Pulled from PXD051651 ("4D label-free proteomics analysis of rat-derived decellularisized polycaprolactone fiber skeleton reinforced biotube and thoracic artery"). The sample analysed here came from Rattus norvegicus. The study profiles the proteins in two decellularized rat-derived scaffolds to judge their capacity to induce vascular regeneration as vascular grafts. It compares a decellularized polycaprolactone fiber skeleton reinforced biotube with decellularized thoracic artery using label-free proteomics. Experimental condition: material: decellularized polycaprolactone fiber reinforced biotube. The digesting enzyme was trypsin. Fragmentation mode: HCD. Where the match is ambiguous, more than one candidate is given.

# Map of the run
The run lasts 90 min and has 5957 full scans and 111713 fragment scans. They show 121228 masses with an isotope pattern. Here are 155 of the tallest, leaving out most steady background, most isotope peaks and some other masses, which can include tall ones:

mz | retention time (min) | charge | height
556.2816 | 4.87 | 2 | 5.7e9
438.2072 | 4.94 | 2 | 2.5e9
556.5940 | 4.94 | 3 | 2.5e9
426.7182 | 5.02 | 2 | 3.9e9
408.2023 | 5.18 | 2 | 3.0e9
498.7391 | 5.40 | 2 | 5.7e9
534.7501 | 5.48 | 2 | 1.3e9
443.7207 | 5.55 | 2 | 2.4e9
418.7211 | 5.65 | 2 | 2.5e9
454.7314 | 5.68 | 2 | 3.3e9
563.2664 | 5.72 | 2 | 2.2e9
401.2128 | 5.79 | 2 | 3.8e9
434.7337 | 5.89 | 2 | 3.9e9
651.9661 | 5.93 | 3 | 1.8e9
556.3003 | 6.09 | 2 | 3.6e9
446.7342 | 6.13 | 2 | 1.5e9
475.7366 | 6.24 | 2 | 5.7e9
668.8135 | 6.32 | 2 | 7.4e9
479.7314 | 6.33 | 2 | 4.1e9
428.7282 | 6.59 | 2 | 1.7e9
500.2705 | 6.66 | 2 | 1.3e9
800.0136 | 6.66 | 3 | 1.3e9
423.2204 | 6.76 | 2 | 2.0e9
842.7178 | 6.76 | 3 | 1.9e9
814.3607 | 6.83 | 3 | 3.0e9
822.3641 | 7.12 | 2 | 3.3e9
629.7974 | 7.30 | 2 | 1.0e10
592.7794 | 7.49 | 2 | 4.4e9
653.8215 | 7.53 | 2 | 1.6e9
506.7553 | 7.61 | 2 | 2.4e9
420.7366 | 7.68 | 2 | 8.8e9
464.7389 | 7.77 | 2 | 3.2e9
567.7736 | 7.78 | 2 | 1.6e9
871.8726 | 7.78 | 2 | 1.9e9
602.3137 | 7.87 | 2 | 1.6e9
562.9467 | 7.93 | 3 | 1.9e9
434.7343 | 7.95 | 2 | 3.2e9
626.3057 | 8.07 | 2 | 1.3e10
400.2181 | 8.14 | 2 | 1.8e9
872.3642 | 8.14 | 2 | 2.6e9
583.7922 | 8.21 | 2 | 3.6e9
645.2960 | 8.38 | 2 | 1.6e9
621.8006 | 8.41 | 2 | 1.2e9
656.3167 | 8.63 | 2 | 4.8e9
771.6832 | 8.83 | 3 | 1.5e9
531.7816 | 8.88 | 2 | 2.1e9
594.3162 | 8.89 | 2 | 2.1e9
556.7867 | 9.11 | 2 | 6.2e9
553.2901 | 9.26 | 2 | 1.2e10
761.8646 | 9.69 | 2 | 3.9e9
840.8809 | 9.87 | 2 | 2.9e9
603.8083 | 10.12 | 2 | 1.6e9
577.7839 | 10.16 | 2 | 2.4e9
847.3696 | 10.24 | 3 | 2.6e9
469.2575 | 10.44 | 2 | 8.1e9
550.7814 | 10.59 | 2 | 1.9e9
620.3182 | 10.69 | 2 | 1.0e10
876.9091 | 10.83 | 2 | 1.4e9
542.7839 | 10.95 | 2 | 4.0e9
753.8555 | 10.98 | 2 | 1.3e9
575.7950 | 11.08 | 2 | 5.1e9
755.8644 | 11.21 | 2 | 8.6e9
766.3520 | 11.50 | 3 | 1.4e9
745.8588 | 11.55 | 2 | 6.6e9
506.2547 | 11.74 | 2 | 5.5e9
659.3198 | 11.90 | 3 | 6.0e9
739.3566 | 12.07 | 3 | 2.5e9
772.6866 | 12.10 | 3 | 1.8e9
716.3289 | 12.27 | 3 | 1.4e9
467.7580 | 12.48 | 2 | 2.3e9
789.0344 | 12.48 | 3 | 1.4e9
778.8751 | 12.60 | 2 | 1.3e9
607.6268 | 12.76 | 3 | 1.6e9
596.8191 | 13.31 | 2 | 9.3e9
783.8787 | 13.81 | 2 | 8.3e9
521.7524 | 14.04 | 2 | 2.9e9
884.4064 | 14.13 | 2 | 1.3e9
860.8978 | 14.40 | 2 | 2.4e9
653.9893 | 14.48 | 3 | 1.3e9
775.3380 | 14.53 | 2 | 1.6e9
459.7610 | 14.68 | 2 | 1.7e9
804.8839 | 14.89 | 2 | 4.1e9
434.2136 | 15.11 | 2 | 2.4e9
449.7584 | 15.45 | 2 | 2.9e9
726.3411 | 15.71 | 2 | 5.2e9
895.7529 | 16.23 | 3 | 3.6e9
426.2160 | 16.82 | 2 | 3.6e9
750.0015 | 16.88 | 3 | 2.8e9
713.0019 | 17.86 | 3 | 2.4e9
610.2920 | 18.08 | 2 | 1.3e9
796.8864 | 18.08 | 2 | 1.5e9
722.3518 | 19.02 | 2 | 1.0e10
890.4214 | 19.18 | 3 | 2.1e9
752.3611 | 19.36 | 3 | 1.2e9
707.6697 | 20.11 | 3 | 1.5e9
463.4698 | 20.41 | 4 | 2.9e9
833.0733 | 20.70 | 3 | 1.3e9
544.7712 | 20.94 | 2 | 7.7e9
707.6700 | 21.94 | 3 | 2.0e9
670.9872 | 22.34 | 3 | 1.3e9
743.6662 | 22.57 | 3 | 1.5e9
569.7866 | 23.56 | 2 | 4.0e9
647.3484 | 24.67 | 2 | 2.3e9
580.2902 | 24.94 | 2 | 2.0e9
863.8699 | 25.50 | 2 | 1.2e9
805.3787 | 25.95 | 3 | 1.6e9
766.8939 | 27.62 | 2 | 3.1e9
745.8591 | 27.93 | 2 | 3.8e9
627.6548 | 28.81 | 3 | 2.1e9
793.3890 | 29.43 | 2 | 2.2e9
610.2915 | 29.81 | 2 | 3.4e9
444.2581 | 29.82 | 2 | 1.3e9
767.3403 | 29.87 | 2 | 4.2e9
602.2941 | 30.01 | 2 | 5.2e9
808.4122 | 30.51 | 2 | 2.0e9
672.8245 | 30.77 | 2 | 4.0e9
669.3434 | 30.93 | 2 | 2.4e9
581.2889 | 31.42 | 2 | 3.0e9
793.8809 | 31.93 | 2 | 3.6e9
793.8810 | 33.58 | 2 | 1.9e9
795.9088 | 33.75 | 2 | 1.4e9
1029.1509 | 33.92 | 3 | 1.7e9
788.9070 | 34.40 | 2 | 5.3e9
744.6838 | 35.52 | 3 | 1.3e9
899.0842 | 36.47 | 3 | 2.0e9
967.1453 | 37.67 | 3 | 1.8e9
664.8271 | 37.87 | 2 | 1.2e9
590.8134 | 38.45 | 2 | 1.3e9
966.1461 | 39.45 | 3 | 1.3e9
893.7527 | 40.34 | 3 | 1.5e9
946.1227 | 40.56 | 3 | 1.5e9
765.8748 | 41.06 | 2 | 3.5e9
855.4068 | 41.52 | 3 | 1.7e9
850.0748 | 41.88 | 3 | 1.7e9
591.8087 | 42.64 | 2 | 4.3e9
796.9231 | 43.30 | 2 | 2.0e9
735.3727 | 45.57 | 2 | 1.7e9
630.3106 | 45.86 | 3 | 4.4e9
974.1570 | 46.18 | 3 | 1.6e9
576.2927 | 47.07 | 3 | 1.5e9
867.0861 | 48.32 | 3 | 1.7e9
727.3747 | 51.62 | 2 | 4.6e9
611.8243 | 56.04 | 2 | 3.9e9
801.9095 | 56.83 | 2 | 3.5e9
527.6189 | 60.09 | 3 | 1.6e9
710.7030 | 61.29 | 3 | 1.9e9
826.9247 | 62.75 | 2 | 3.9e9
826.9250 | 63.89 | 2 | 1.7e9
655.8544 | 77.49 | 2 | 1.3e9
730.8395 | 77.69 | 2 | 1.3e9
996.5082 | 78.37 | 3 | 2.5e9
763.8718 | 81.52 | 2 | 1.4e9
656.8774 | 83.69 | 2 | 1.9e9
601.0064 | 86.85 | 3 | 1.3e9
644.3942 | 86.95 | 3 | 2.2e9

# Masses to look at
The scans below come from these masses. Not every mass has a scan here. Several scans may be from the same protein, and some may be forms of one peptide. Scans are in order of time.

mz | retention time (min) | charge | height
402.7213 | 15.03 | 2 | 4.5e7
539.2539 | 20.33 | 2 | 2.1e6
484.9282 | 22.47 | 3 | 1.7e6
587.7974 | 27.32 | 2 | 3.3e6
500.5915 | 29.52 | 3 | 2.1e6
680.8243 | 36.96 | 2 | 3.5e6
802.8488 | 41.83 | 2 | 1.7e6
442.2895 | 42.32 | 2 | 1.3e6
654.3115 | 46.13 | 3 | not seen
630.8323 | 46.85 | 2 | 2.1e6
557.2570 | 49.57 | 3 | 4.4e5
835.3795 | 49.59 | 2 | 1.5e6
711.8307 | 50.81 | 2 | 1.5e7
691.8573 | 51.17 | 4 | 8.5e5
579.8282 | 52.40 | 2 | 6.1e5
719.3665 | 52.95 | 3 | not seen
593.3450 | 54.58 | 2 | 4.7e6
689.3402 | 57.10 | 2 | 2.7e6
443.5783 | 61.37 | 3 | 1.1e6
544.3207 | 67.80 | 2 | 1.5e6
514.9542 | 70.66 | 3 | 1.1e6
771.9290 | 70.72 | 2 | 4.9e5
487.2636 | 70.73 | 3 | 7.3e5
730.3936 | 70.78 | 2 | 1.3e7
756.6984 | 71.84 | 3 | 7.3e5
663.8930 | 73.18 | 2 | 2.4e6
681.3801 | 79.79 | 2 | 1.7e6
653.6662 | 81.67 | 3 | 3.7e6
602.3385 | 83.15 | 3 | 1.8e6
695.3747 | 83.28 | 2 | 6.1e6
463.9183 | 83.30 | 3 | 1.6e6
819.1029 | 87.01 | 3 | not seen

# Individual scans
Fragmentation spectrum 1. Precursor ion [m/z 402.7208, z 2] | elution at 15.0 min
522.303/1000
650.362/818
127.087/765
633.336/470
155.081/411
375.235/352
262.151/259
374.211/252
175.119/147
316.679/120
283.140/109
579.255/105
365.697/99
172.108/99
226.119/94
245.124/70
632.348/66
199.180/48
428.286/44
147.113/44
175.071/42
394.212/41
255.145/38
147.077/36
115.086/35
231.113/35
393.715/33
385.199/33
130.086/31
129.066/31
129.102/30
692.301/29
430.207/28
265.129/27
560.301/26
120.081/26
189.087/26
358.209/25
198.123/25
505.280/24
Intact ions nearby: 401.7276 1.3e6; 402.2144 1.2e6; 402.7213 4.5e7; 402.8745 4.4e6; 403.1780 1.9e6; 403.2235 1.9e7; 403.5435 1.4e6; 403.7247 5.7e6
Top candidate: GPQFISR [0.99]
Fragment annotation: y4+ 522.303, y5+ 650.362, a2+ 127.087, y5-NH3+ 633.336, b2+ 155.081, y3+ 375.235, y2+ 262.151, y6++ 374.211, y1+ 175.119, y5-H2O++ 316.679, b3+ 283.140, y6-NH3++ 365.697, internal PQ 226.119, y2-NH3+ 245.124, y5-H2O+ 632.348, prec-NH3++ 394.212, a3+ 255.145, prec-H2O++ 393.715, b4+ 430.207, b3-H2O+ 265.129, immonium F 120.081, y3-NH3+ 358.209, internal PQ-CO 198.123, y4-NH3+ 505.280

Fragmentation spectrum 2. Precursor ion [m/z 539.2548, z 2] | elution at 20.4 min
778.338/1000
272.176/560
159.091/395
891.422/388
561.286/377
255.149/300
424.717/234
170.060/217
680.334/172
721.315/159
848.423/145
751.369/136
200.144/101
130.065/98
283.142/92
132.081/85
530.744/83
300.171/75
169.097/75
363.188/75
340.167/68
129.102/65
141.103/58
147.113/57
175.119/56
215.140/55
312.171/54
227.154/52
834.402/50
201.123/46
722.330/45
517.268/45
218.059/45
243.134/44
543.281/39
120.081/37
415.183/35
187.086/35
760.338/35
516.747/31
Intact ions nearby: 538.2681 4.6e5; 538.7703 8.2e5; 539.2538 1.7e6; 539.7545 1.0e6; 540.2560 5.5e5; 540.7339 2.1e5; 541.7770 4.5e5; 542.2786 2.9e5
Top candidate: WLGC[Carbamidomethyl]PTSEK [0.99]
Fragment annotation: y7+ 778.338, a2+ 272.176, immonium W 159.091, y8+ 891.422, y5+ 561.286, y6+ 721.315, prec-NH3++ 530.744, b2+ 300.171, y3+ 363.188, y1-H2O+ 129.102, y1+ 147.113, internal GC[Carbamidomethyl] 218.059, y5-H2O+ 543.281, internal PTSE 415.183

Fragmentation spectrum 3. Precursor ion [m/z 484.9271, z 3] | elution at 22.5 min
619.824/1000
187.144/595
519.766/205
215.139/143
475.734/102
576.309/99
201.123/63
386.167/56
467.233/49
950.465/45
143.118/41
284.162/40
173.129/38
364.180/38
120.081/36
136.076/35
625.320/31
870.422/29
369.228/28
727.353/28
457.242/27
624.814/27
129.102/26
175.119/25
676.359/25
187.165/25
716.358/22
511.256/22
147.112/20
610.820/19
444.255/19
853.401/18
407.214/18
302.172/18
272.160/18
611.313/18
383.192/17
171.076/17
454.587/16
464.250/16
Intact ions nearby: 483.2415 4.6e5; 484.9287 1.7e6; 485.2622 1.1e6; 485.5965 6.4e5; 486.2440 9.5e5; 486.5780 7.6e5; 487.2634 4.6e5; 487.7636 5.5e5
Top candidate: TLSLAPGQC[Carbamidomethyl]RPPR [0.99]
Fragment annotation: y11++ 619.824, a2+ 187.144, y9++ 519.766, b2+ 215.139, y8-NH3++ 475.734, y10++ 576.309, internal LS 201.123, y8-NH3+ 950.465, b3-H2O+ 284.162, internal LS-CO 173.129, y7+ 870.422, y3+ 369.228, y1+ 175.119, y12++ 676.359, y9-NH3++ 511.256, y11-H2O++ 610.820, y7-NH3+ 853.401, y6++ 407.214, b3+ 302.172, internal SLA 272.160, y11-NH3++ 611.313

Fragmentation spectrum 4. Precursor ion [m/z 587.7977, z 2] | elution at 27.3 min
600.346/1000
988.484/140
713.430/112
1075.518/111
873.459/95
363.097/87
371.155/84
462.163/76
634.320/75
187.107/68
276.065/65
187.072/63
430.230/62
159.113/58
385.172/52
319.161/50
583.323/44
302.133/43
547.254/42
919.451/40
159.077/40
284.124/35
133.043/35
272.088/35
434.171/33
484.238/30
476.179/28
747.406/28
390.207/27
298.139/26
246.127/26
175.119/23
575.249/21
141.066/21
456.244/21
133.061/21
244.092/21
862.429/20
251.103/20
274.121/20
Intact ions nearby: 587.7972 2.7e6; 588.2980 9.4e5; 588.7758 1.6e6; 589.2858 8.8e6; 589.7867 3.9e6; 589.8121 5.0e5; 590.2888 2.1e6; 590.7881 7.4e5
Top candidate: VSDC[Carbamidomethyl]IPLSQR [0.99]
Fragment annotation: y5+ 600.346, y8+ 988.484, y6+ 713.430, y9+ 1075.518, y7+ 873.459, internal SDC[Carbamidomethyl] 363.097, b4+ 462.163, b2+ 187.107, internal DC[Carbamidomethyl] 276.065, a2+ 159.113, y5-NH3+ 583.323, b3+ 302.133, a5+ 547.254, b3-H2O+ 284.124, immonium C(cam) 133.043, a4+ 434.171, internal SDC[Carbamidomethyl]I 476.179, y3+ 390.207, internal C[Carbamidomethyl]I-CO 246.127, y1+ 175.119, b5+ 575.249, internal C[Carbamidomethyl]I 274.121

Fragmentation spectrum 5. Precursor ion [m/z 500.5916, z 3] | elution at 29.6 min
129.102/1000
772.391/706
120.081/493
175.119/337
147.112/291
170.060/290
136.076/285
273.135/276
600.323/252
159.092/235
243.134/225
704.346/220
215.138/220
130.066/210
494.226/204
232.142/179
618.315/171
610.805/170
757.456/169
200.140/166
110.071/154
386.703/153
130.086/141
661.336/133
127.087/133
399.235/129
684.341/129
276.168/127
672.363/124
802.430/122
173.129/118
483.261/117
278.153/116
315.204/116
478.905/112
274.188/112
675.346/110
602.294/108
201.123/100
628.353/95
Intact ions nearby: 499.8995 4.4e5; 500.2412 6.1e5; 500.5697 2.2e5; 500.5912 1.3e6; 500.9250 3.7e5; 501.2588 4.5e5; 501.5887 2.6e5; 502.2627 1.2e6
Top candidate: NWEVAKPSIQDGR [0.90]
Fragment annotation: y7+ 772.391, y1+ 175.119, a2+ 273.135, y11++ 600.323, immonium W 159.092, y2+ 232.142, y7++ 386.703, y6+ 675.346

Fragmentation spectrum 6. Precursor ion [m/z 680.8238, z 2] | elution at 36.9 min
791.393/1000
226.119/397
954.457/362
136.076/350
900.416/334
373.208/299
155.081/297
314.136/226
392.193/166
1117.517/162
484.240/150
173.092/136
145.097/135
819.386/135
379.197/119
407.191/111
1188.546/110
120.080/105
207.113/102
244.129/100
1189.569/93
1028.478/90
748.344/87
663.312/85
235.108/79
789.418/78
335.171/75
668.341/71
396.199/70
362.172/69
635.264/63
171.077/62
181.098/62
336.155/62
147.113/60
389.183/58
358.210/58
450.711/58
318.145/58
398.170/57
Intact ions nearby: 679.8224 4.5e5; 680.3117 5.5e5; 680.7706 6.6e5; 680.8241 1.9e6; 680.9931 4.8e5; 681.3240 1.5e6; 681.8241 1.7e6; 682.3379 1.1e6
Top candidate: ATAYYPSSFPEK [0.99]
Fragment annotation: y7+ 791.393, b3-H2O+ 226.119, y8+ 954.457, immonium Y 136.076, y3+ 373.208, b2-H2O+ 155.081, y9+ 1117.517, b2+ 173.092, a2+ 145.097, a4+ 379.197, b4+ 407.191, y10+ 1188.546, immonium F 120.080, internal AY-CO 207.113, b3+ 244.129, internal AY 235.108, y7++ 396.199, internal TAY 336.155, y1+ 147.113, b4-H2O+ 389.183, internal TAY-H2O 318.145, internal AYY 398.170

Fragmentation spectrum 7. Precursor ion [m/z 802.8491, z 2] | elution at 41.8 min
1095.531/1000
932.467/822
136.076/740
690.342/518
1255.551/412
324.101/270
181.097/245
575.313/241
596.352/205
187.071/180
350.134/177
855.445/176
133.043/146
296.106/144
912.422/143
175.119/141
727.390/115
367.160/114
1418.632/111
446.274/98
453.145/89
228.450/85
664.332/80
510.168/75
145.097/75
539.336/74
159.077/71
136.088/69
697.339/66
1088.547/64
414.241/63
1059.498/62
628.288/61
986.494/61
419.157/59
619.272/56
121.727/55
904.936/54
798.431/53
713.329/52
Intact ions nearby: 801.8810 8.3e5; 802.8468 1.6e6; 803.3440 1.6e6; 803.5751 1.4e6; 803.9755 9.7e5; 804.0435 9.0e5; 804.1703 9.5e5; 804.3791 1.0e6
Top candidate: GEYC[Carbamidomethyl]YELDETAVR [0.99]
Fragment annotation: y9+ 1095.531, y8+ 932.467, immonium Y 136.076, y6+ 690.342, y10+ 1255.551, internal YC[Carbamidomethyl] 324.101, y5+ 575.313, b2+ 187.071, b3+ 350.134, immonium C(cam) 133.043, internal YC[Carbamidomethyl]-CO 296.106, y1+ 175.119, y11+ 1418.632, y4+ 446.274, internal EYC[Carbamidomethyl] 453.145, b4+ 510.168, a2+ 159.077, y10++ 628.288, y10-H2O++ 619.272

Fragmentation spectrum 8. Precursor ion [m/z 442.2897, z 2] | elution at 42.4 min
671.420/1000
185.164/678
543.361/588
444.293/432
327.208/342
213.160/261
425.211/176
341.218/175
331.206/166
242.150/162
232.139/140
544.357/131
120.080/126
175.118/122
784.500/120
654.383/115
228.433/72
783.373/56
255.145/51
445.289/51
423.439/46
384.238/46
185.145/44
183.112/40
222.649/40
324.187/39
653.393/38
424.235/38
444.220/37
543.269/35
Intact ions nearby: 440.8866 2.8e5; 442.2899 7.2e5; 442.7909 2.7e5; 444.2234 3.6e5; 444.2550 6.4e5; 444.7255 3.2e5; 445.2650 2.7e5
Top candidate: VLQVLVGR [0.99]
Fragment annotation: y6+ 671.420, a2+ 185.164, y5+ 543.361, y4+ 444.293, b2+ 213.160, b3+ 341.218, y3+ 331.206, internal LQ 242.150, y2+ 232.139, y1+ 175.118, y7+ 784.500, y6-NH3+ 654.383, y7-NH3++ 384.238, y4++ 222.649, b3-NH3+ 324.187

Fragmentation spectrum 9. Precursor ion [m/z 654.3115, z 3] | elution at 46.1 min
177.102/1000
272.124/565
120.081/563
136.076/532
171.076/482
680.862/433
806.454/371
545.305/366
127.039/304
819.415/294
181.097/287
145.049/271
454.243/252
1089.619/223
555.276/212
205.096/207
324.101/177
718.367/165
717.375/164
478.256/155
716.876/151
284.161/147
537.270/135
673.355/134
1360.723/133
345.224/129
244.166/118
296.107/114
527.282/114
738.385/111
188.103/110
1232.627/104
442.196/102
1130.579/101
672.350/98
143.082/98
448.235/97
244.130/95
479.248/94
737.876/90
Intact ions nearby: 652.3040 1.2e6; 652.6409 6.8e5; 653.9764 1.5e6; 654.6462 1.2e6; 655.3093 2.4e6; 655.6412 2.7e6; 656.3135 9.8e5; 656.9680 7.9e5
Top candidate: YC[Carbamidomethyl]YELDETAVRPGYPK [0.80]
Fragment annotation: immonium Y 136.076, y14++ 819.415, b2+ 324.101, y12++ 673.355, y2+ 244.166, a2+ 296.107, y13++ iso1 738.385, y11+ 1232.627, y13++ 737.876

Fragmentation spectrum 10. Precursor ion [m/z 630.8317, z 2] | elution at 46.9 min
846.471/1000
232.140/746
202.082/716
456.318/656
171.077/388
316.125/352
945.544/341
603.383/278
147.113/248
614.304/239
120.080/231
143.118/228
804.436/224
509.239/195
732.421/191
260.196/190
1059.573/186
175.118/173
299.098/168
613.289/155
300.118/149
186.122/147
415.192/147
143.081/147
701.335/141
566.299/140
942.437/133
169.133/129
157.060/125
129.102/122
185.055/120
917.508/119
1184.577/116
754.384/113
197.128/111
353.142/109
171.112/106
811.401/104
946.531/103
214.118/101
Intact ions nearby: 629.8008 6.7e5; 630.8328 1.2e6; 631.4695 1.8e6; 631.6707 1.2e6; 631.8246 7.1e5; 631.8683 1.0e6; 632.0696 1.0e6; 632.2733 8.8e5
Top candidate: SNNVNEFPVLK [0.99]
Fragment annotation: y7+ 846.471, b2+ 202.082, y4+ 456.318, b3+ 316.125, y8+ 945.544, y5+ 603.383, y1+ 147.113, immonium F 120.080, y6+ 732.421, y2+ 260.196, y9+ 1059.573, b3-NH3+ 299.098, internal NV-CO 186.122, b4+ 415.192, internal PV-CO 169.133, y1-H2O+ 129.102, b2-NH3+ 185.055, internal PV 197.128, internal NV 214.118

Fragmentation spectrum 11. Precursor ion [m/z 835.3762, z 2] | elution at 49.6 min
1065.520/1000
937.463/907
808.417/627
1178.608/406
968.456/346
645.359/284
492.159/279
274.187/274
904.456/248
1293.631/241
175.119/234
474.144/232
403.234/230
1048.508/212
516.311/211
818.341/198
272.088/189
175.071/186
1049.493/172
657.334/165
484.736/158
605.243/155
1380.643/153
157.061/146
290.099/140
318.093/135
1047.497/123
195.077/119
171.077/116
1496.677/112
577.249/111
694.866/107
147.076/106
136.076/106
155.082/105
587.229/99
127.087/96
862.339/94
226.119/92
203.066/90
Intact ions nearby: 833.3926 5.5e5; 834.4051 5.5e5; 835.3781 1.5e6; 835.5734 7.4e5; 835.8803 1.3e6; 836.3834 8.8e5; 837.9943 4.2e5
Top candidate: SSDSDLQEYELEVR [0.90]
Fragment annotation: y8+ 1065.520, y7+ 937.463, y6+ 808.417, y9+ 1178.608, y5+ 645.359, b5+ 492.159, y2+ 274.187, y10+ 1293.631, y1+ 175.119, b5-H2O+ 474.144, y3+ 403.234, y8-NH3+ 1048.508, y4+ 516.311, b3-H2O+ 272.088, b2+ 175.071, b6+ 605.243, b2-H2O+ 157.061, b3+ 290.099, internal DSD 318.093, y8-H2O+ 1047.497, a6+ 577.249, a2+ 147.076, immonium Y 136.076, b6-H2O+ 587.229, b8+ 862.339, internal SD 203.066

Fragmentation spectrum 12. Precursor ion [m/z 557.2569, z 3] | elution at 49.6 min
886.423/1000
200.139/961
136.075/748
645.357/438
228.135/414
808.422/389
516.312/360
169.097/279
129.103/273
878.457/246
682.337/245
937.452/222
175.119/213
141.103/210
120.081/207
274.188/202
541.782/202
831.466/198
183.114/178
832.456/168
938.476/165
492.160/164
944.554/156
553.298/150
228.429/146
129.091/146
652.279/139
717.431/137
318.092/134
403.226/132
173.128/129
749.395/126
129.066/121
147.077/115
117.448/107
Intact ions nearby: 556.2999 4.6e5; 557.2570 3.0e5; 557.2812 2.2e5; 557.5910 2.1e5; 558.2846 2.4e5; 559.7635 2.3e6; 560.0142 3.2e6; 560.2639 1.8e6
Same neutral mass as scan 11, at another charge and at about the same time. Shared peaks include scan 11's b5+, y1+, y2+, y3+, y4+, y5+, y6+ and y7+.
Top candidate: SSDSDLQEYELEVR [0.99]
Fragment annotation: immonium Y 136.075, y5+ 645.357, y6+ 808.422, y4+ 516.312, y7+ 937.452, y1+ 175.119, y2+ 274.188, b5+ 492.160, internal DSD 318.092, y3+ 403.226, a2+ 147.077

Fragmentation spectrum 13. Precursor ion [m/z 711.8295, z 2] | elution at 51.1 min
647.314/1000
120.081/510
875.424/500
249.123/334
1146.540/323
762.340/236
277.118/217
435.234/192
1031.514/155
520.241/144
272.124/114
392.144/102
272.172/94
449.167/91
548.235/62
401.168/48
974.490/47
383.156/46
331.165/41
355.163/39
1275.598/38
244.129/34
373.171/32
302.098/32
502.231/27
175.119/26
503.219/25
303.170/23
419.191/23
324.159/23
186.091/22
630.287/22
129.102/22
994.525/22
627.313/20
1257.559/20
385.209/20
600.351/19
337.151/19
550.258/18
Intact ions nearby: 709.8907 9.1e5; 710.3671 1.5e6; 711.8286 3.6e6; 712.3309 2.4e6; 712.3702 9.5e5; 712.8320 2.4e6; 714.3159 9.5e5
Top candidate: FEDGVLDPDYPR [0.99]
Fragment annotation: y5+ 647.314, immonium F 120.081, y7+ 875.424, a2+ 249.123, y10+ 1146.540, y6+ 762.340, b2+ 277.118, y3+ 435.234, y9+ 1031.514, a5+ 520.241, internal DGV 272.124, b3+ 392.144, y2+ 272.172, b4+ 449.167, b5+ 548.235, internal EDGV 401.168, y8+ 974.490, internal EDG 302.098, y1+ 175.119, y5-NH3+ 630.287, internal DGVL 385.209, y4+ 550.258

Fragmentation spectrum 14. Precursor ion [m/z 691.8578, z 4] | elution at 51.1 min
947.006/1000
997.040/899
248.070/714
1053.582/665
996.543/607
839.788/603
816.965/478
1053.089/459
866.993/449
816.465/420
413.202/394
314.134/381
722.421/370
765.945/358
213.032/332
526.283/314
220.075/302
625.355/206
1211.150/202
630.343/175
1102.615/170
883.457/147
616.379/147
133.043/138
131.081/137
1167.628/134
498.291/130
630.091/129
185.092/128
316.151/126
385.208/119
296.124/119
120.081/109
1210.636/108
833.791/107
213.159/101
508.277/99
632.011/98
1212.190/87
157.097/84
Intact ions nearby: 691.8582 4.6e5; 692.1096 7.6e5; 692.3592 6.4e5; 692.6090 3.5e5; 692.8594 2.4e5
Top candidate: SC[Carbamidomethyl]PSEVLVC[Carbamidomethyl]TTSPDRPGPPTRPLLK [0.90]
Fragment annotation: y17++ 947.006, y18++ iso1 997.040, b2+ 248.070, y18++ 996.543, y23+++ 839.788, y15++ iso1 816.965, y19++ 1053.089, y16++ 866.993, y15++ 816.465, internal PSEV 413.202, internal PSE 314.134, y13++ 722.421, y14++ 765.945, a2+ 220.075, internal PSEVLV 625.355, y23++++ iso1 630.343, y20++ 1102.615, y11++ 616.379, immonium C(cam) 133.043, y23++++ 630.091, internal PS 185.092, internal SEV 316.151, internal PSE-H2O 296.124, y22++ 1210.636, internal VL 213.159, internal PS-CO 157.097

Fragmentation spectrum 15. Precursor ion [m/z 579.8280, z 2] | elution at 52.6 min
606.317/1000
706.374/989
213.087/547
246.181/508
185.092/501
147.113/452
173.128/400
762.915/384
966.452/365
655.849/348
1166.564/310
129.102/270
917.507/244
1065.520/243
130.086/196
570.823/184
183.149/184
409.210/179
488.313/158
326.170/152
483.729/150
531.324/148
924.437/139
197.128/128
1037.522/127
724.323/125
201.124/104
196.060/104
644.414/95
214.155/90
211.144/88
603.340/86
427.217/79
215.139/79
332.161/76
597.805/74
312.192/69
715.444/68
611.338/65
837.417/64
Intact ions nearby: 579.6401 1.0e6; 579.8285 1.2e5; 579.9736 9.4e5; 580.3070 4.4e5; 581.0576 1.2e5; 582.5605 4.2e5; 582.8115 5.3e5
Top candidate: QLSDAISIVGR [0.90]
Fragment annotation: y9+ 917.507, prec-H2O++ 570.823, y5+ 531.324, y6+ 644.414, a2+ 214.155, y7+ 715.444

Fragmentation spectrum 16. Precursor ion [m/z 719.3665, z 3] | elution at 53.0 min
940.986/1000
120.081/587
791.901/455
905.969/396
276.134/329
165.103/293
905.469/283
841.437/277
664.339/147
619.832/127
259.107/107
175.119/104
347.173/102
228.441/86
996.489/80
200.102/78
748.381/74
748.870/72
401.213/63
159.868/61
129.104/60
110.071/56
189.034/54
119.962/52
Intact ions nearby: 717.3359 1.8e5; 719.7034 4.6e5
Top candidate: FQAQVSQEPVRPEGELWR [0.90]
Fragment annotation: y16++ 940.986, immonium F 120.081, y13++ 791.901, y15++ iso1 905.969, b2+ 276.134, y15++ 905.469, y14++ 841.437, y10++ 619.832, b2-NH3+ 259.107, y1+ 175.119, b3+ 347.173, y17-NH3++ 996.489, internal QA 200.102, y12++ 748.381, b13++ 748.870

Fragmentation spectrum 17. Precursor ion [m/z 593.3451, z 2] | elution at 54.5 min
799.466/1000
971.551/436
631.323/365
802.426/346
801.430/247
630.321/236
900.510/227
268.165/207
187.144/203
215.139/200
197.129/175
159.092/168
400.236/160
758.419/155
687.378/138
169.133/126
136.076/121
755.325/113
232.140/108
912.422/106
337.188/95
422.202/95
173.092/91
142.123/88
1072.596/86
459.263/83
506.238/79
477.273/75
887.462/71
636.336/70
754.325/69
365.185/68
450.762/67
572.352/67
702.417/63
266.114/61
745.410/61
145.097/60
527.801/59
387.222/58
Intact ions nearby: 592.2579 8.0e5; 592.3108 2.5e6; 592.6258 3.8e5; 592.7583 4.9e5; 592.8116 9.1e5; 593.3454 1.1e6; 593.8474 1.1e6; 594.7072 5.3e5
Top candidate: LTATPSDLVLR [0.99]
Fragment annotation: y7+ 799.466, y9+ 971.551, y8+ 900.510, b3-H2O+ 268.165, a2+ 187.144, b2+ 215.139, b2-H2O+ 197.129, y7++ 400.236, internal TA 173.092, y10+ 1072.596, y9-H2O++ 477.273, y8++ 450.762, y6+ 702.417, internal TA-CO 145.097, y10-H2O++ 527.801, b4+ 387.222

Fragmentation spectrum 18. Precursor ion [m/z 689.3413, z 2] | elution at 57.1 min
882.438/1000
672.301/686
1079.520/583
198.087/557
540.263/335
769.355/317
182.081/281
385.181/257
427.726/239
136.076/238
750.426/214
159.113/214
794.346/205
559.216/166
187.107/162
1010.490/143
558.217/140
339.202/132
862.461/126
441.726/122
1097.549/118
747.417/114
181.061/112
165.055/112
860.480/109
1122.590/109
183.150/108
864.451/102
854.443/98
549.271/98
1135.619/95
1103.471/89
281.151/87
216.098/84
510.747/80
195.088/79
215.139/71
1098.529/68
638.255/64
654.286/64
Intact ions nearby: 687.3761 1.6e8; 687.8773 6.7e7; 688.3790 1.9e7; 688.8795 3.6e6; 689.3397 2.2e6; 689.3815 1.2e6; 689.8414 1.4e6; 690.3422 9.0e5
Top candidate: IPATC[Carbamidomethyl]EPIQSVY [0.98]
Fragment annotation: b8+ 882.438, b6+ 672.301, b10-H2O+ 1079.520, internal QS-H2O 198.087, b7+ 769.355, y1+ 182.081, immonium Y 136.076, internal SV-CO 159.113, internal PATC[Carbamidomethyl]E 559.216, internal SV 187.107, b9+ 1010.490, internal PIQ 339.202, a2+ 183.150, a8+ 854.443, y2+ 281.151, internal QS 216.098, b6-H2O+ 654.286

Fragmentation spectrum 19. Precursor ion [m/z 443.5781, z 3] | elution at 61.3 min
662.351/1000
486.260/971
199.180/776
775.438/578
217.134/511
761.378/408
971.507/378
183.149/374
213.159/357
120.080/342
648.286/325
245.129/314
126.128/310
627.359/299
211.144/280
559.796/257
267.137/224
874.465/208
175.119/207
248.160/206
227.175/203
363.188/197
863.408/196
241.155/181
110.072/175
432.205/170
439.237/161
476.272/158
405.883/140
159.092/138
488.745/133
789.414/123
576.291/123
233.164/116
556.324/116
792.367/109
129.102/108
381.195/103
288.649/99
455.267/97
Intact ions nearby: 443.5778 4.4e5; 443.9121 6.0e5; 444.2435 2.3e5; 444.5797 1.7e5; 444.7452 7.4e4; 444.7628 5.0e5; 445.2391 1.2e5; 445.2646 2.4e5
Top candidate: LPFPIIDDKDR [0.99]
Fragment annotation: y8++ 486.260, y6+ 761.378, y8+ 971.507, a2+ 183.149, immonium F 120.080, y5+ 648.286, b2+ 211.144, y9++ 559.796, y4++ 267.137, y7+ 874.465, y1+ 175.119, y10+++ 405.883, y6++ 381.195, b4+ 455.267

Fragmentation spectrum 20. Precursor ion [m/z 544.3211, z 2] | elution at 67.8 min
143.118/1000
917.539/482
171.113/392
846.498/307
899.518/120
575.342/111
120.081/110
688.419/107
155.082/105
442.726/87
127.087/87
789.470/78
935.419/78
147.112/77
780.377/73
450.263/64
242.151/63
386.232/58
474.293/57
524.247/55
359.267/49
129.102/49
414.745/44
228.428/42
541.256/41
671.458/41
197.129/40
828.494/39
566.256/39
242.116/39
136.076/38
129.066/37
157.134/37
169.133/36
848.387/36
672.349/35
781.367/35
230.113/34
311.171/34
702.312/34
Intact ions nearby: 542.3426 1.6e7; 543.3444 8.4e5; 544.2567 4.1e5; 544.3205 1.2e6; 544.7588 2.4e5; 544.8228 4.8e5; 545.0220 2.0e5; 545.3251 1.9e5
Top candidate: GIAGTLTDLVK [0.99]
Fragment annotation: a2+ 143.118, y9+ 917.539, b2+ 171.113, y8+ 846.498, y9-H2O+ 899.518, y5+ 575.342, y6+ 688.419, y7+ 789.470, y1+ 147.112, y9-H2O++ 450.263, b3+ 242.151, y7-H2O++ 386.232, y4+ 474.293, y3+ 359.267, y1-H2O+ 129.102, y8-H2O++ 414.745, y8-H2O+ 828.494, internal AG 129.066, internal AGT 230.113

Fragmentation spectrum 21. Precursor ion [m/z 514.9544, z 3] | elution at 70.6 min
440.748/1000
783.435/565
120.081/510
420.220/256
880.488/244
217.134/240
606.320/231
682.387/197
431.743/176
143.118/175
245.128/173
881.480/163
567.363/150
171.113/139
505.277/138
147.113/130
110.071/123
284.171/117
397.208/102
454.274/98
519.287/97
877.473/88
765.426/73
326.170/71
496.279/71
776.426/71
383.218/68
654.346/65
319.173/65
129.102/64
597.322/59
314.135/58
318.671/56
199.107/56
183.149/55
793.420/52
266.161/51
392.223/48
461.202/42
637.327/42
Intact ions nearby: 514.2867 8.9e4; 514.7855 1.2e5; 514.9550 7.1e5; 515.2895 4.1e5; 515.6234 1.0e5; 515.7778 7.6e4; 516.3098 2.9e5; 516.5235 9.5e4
Top candidate: AVPLDAVTGLSVTSGR [0.99]
Fragment annotation: y4+ 420.220, y6+ 606.320, a2+ 143.118, b2+ 171.113, y5+ 519.287, y9+ 877.473, b5+ 496.279, y8+ 776.426, y3+ 319.173

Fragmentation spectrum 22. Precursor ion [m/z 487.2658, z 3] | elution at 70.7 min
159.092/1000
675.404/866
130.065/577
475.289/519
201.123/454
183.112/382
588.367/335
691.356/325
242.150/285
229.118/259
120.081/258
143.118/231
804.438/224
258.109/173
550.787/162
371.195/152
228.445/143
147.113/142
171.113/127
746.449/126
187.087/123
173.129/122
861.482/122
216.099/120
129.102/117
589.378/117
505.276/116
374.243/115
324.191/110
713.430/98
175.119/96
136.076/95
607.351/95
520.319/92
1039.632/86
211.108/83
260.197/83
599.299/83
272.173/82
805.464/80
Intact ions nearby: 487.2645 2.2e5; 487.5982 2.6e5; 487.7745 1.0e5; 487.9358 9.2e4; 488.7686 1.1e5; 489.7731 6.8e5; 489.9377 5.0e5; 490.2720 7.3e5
Top candidate: EVIQEWSLTNIK [0.99]
Fragment annotation: immonium W 159.092, y6+ 675.404, y4+ 475.289, a2+ 201.123, y5+ 588.367, internal IQ 242.150, b2+ 229.118, internal QE 258.109, y9-H2O++ 550.787, internal IQE 371.195, y1+ 147.113, y7+ 861.482, internal TN 216.099, y1-H2O+ 129.102, y3+ 374.243, b3-H2O+ 324.191, b2-H2O+ 211.108, y2+ 260.197, b5+ 599.299

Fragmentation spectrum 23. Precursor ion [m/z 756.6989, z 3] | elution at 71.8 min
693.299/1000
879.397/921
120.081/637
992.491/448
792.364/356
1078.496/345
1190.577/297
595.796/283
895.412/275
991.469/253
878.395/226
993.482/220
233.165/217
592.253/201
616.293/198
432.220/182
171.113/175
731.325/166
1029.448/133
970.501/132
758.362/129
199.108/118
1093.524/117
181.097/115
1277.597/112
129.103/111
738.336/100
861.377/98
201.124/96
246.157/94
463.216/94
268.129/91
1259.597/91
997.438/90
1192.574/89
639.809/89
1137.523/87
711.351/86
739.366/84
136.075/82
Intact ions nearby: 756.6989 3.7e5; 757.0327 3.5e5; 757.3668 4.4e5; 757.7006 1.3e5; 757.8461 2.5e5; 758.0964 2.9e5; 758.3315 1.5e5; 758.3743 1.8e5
Top candidate: SKDDAVDFLSPTLSVTC[Carbamidomethyl]GEAR [0.99]
Fragment annotation: y6+ 693.299, y8+ 879.397, immonium F 120.081, y9+ 992.491, y7+ 792.364, b10+ 1078.496, y11+ 1190.577, y11++ 595.796, b9+ 991.469, b8+ 878.395, y5+ 592.253, b6+ 616.293, y4+ 432.220, internal AV 171.113, b7+ 731.325, b2-NH3+ 199.108, y10+ 1093.524, y12+ 1277.597, b8-NH3+ 861.377, internal LS 201.124, y2+ 246.157, internal DFLS 463.216, b12-NH3+ 1259.597

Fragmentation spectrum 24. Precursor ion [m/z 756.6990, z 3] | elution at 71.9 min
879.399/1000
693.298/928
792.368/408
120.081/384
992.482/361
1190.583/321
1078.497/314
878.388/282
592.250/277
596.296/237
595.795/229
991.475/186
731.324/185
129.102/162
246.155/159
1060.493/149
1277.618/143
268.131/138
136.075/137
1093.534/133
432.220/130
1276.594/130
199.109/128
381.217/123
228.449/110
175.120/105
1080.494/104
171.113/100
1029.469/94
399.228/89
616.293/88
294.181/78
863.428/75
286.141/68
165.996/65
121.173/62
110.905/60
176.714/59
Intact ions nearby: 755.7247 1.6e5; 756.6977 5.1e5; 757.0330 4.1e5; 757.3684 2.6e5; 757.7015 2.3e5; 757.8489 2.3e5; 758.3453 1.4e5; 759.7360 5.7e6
The same precursor as scan 23 and at about the same time. Shared peaks include that scan's y6+, y7+, y8+, y9+, y10+, y11+, y11++ and y12+.
Top candidate: SKDDAVDFLSPTLSVTC[Carbamidomethyl]GEAR [0.99]
Fragment annotation: y8+ 879.399, y6+ 693.298, y7+ 792.368, immonium F 120.081, y9+ 992.482, y11+ 1190.583, b10+ 1078.497, b8+ 878.388, y5+ 592.250, y11++ iso1 596.296, y11++ 595.795, b9+ 991.475, b7+ 731.324, y2+ 246.155, b10-H2O+ 1060.493, y12+ 1277.618, y10+ 1093.534, y4+ 432.220, b12+ 1276.594, b2-NH3+ 199.109, y1+ 175.120, internal AV 171.113, b6+ 616.293, internal DAV 286.141

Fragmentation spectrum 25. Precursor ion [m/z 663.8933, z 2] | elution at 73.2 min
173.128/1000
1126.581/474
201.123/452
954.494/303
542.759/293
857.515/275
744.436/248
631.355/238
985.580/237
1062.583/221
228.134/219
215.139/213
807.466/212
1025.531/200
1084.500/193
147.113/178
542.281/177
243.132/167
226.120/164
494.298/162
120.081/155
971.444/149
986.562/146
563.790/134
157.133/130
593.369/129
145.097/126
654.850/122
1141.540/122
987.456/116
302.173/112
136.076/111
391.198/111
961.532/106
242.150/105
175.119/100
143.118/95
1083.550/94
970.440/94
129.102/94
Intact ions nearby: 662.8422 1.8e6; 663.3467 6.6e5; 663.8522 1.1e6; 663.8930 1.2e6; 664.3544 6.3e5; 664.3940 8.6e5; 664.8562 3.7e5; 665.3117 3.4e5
Top candidate: ELVQLLQQTVR [0.99]
Fragment annotation: y7+ 857.515, y6+ 744.436, y5+ 631.355, y8+ 985.580, a2+ 215.139, b7-NH3+ 807.466, b2+ 243.132, y1+ 175.119
Likely interfering peptide: TVTAM[Oxidation]DVVYALK (2+, m/z 663.85): y1+ 147.113, b2+ 201.123, b3+ 302.173, y4+ 494.298, y5+ 593.369, y8+ 954.494, y9+ 1025.531, y10+ 1126.581

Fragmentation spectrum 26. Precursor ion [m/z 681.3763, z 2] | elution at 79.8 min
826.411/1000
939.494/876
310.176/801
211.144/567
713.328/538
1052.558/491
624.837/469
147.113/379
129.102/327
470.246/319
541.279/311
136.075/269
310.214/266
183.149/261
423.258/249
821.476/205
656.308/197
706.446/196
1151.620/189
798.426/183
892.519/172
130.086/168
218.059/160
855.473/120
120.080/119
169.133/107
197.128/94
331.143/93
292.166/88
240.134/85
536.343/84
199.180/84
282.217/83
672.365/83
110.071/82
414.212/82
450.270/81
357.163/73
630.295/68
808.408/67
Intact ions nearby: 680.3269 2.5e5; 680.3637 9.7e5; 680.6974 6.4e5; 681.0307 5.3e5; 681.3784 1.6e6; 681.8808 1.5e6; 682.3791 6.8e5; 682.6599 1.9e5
Top candidate: KYFGKSLDLYK [0.85] or KYFGKSDLLYK [0.05]
These differ by one swap of neighbours.
Fragment annotation for the first candidate: b8+ 939.494, y2+ 310.176, y1+ 147.113, y1-H2O+ 129.102, b8++ 470.246, immonium Y 136.075, y3+ 423.258, y1-NH3+ 130.086, immonium F 120.080, b2+ 292.166, prec-H2O++ 672.365

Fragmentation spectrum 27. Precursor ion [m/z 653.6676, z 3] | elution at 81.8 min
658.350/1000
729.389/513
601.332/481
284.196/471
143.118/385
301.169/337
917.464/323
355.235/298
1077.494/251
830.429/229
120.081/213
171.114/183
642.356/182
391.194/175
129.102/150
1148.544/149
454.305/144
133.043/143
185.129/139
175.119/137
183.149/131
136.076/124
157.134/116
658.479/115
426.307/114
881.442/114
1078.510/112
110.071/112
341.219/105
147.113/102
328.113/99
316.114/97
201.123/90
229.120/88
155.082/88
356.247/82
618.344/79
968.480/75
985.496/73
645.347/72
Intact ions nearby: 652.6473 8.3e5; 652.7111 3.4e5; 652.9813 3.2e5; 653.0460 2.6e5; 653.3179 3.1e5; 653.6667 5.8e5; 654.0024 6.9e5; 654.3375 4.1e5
Top candidate: GILAVLDEAC[Carbamidomethyl]STAGPITDR [0.99]
Fragment annotation: y6+ 658.350, y7+ 729.389, y5+ 601.332, b3+ 284.196, a2+ 143.118, y5++ 301.169, y9+ 917.464, b4+ 355.235, y10+ 1077.494, y8+ 830.429, b2+ 171.114, y3+ 391.194, y11+ 1148.544, b5+ 454.305, immonium C(cam) 133.043, internal LA 185.129, y1+ 175.119, internal LA-CO 157.134, a5+ 426.307, internal DEA 316.114, internal LD-CO 201.123, internal LD 229.120, internal GP 155.082

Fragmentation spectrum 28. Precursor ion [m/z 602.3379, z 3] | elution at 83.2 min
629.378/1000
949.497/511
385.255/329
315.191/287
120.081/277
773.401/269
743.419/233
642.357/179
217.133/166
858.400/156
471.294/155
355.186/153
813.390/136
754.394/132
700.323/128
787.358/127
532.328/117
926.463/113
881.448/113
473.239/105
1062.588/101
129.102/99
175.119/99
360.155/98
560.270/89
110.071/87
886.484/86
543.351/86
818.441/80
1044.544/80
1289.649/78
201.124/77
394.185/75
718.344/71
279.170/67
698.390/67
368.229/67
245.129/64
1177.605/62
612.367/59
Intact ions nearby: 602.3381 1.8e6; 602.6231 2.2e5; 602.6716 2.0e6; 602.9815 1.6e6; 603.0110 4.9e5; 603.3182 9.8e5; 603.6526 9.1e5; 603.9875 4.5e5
Top candidate: KLTSISFGDLNPFPLR [0.90]
Fragment annotation: y5+ 629.378, b9+ 949.497, y3+ 385.255, y5++ 315.191, immonium F 120.081, y14-H2O++ 773.401, y6+ 743.419, internal PF-CO 217.133, y4+ 532.328, b10+ 1062.588, y1+ 175.119, b5+ 543.351, internal SI 201.124, y3-NH3+ 368.229, internal PF 245.129, b6-H2O+ 612.367

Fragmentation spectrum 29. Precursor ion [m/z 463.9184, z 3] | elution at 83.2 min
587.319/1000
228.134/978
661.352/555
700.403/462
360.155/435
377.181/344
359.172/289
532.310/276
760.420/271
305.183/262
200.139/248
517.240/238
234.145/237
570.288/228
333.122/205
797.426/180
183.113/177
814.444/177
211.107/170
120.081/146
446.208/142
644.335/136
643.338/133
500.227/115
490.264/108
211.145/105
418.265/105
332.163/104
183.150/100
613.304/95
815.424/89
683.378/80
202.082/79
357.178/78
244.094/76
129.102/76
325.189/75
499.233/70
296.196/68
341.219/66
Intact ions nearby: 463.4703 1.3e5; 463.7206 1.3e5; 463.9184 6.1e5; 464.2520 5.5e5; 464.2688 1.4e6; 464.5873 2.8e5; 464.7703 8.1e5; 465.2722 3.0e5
Top candidate: NSMIALVENLASK [0.99]
Fragment annotation: y6+ 661.352, y5+ 532.310, y7+ 760.420, y3+ 305.183, b5+ 517.240, y2+ 234.145, b3+ 333.122, b4+ 446.208, y6-H2O+ 643.338, y4+ 418.265, internal SMI 332.163, b6-NH3+ 613.304, b2+ 202.082, internal ENL 357.178, y1-H2O+ 129.102, b5-H2O+ 499.233

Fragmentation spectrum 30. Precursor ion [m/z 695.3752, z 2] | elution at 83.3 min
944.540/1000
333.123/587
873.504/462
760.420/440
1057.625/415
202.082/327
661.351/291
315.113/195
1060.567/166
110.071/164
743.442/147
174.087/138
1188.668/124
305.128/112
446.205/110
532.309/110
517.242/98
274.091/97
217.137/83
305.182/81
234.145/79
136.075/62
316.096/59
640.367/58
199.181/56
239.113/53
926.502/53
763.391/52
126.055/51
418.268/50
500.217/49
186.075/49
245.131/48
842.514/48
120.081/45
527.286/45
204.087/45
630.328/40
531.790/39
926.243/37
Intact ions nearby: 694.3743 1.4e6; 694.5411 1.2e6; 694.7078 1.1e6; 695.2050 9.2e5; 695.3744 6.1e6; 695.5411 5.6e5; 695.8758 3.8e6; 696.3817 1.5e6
Same neutral mass as scan 29, at another charge and at about the same time. Recurring here: that scan's b4+, b5+, y2+, y3+, y4+, y5+, y6+ and y7+.
Top candidate: NSMIALVENLASK [0.99]
Fragment annotation: y9+ 944.540, b3+ 333.123, y8+ 873.504, y7+ 760.420, y10+ 1057.625, b2+ 202.082, y6+ 661.351, b3-H2O+ 315.113, a2+ 174.087, y11+ 1188.668, a3+ 305.128, b4+ 446.205, y5+ 532.309, b5+ 517.242, internal MI-CO 217.137, y3+ 305.182, y2+ 234.145, b3-NH3+ 316.096, y4+ 418.268, b5-NH3+ 500.217, internal MI 245.131, b6+ 630.328

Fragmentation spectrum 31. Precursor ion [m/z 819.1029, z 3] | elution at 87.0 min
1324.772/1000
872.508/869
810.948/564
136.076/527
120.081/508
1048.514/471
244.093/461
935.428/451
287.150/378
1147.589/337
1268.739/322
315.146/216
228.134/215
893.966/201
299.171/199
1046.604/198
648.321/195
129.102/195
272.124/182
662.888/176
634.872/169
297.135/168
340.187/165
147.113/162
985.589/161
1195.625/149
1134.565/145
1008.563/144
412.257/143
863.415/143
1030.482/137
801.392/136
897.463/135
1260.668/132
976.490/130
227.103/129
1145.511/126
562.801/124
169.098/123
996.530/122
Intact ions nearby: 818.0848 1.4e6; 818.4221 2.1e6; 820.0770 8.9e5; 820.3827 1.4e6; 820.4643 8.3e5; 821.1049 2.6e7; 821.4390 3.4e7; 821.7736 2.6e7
Top candidate: GVAALTTDPAVQAIVLDTASDALDK [0.90]
Fragment annotation: y10+ 1048.514, y9+ 935.428, y11+ 1147.589, b3+ 228.134, b4+ 299.171, y6+ 648.321, a2+ 129.102, y1+ 147.113, b13+ 1195.625, b5+ 412.257, b10+ 897.463, y12+ 1260.668, b11+ 996.530

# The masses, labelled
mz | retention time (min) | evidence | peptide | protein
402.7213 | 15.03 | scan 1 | GPQFISR | Vtn
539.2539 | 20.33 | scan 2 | WLGC[Carbamidomethyl]PTSEK | Vtn
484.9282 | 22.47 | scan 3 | TLSLAPGQC[Carbamidomethyl]RPPR | Fndc3b
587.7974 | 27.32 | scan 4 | VSDC[Carbamidomethyl]IPLSQR | Myo1g
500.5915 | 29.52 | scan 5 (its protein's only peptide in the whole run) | NWEVAKPSIQDGR | Scimp (rests on one peptide)
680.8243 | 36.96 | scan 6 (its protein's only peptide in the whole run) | ATAYYPSSFPEK | Tmem119 (rests on one peptide)
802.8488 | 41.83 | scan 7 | GEYC[Carbamidomethyl]YELDETAVR | Vtn
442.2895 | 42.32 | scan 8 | VLQVLVGR | Fndc3b
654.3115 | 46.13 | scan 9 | YC[Carbamidomethyl]YELDETAVRPGYPK (uncertain) | Vtn, if the peptide is right
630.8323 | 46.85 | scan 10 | SNNVNEFPVLK | Cse1l
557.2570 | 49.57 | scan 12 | SSDSDLQEYELEVR | Fndc3b
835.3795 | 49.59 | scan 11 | SSDSDLQEYELEVR | Fndc3b
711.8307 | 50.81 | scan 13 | FEDGVLDPDYPR | Vtn
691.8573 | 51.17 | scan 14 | SC[Carbamidomethyl]PSEVLVC[Carbamidomethyl]TTSPDRPGPPTRPLLK | Fndc3b
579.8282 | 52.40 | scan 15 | QLSDAISIVGR | Cse1l
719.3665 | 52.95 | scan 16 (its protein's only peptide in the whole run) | FQAQVSQEPVRPEGELWR | Hhatl (rests on one peptide)
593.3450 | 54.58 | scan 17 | LTATPSDLVLR | Myo1g
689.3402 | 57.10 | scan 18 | IPATC[Carbamidomethyl]EPIQSVY | Vtn
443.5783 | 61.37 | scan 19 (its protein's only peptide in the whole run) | LPFPIIDDKDR | Prdx6 (rests on one peptide)
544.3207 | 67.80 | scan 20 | GIAGTLTDLVK | Itga4
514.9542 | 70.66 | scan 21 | AVPLDAVTGLSVTSGR | Myo1g
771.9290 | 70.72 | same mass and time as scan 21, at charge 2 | AVPLDAVTGLSVTSGR | Myo1g
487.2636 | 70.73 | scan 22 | EVIQEWSLTNIK | Tln1
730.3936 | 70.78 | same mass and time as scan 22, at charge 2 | EVIQEWSLTNIK | Tln1
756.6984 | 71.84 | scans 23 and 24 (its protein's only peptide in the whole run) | SKDDAVDFLSPTLSVTC[Carbamidomethyl]GEAR | Sp110 (rests on one peptide)
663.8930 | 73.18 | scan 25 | ELVQLLQQTVR | Tbc1d2b
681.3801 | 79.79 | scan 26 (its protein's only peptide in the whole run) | KYFGKSLDLYK | Rnaset2 (rests on one peptide)
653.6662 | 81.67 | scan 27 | GILAVLDEAC[Carbamidomethyl]STAGPITDR | Myo1g
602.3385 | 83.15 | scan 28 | KLTSISFGDLNPFPLR | Tbc1d2b
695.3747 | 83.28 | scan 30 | NSMIALVENLASK | Myo1g
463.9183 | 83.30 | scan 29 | NSMIALVENLASK | Myo1g
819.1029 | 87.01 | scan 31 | GVAALTTDPAVQAIVLDTASDALDK | Tln1

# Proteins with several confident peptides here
- Scans 1, 2, 7, 13 and 18: 5 peptides of Aa1018 (Vtn, Q7TQ11). These scans cover residues 184-196, 237-248, 341-347, 439-450 and 482-490 of its 490 residues. Scan 9 may belong here too.
- Scans 3, 8, 11, 12 and 14: 4 peptides of Fibronectin type III domain containing 3B (Fndc3b, A0ABK0LL52). These scans cover residues 260-273, 560-584, 669-681 and 1091-1098 of its 1207 residues.
- Scans 4, 17, 21, 27, 29 and 30: 5 peptides of Myosin IG (Myo1g, A0A0G2K6E3). These scans cover residues 314-324, 463-481, 582-594, 910-925 and 976-985 of its 1018 residues.
- Scans 10 and 15: 2 peptides of Exportin-2 (Cse1l, A0ABK0L107). These scans cover residues 110-120 and 471-481 of its 978 residues.
- Scans 22 and 31: 2 peptides of Talin 1 (Tln1, G3V852). These scans cover residues 346-357 and 1186-1210 of its 2590 residues.
- Scans 25 and 28: 2 peptides of TBC1 domain family, member 2B (Tbc1d2b, A0A8I6ALB6). These scans cover residues 363-373 and 900-915 of its 963 residues.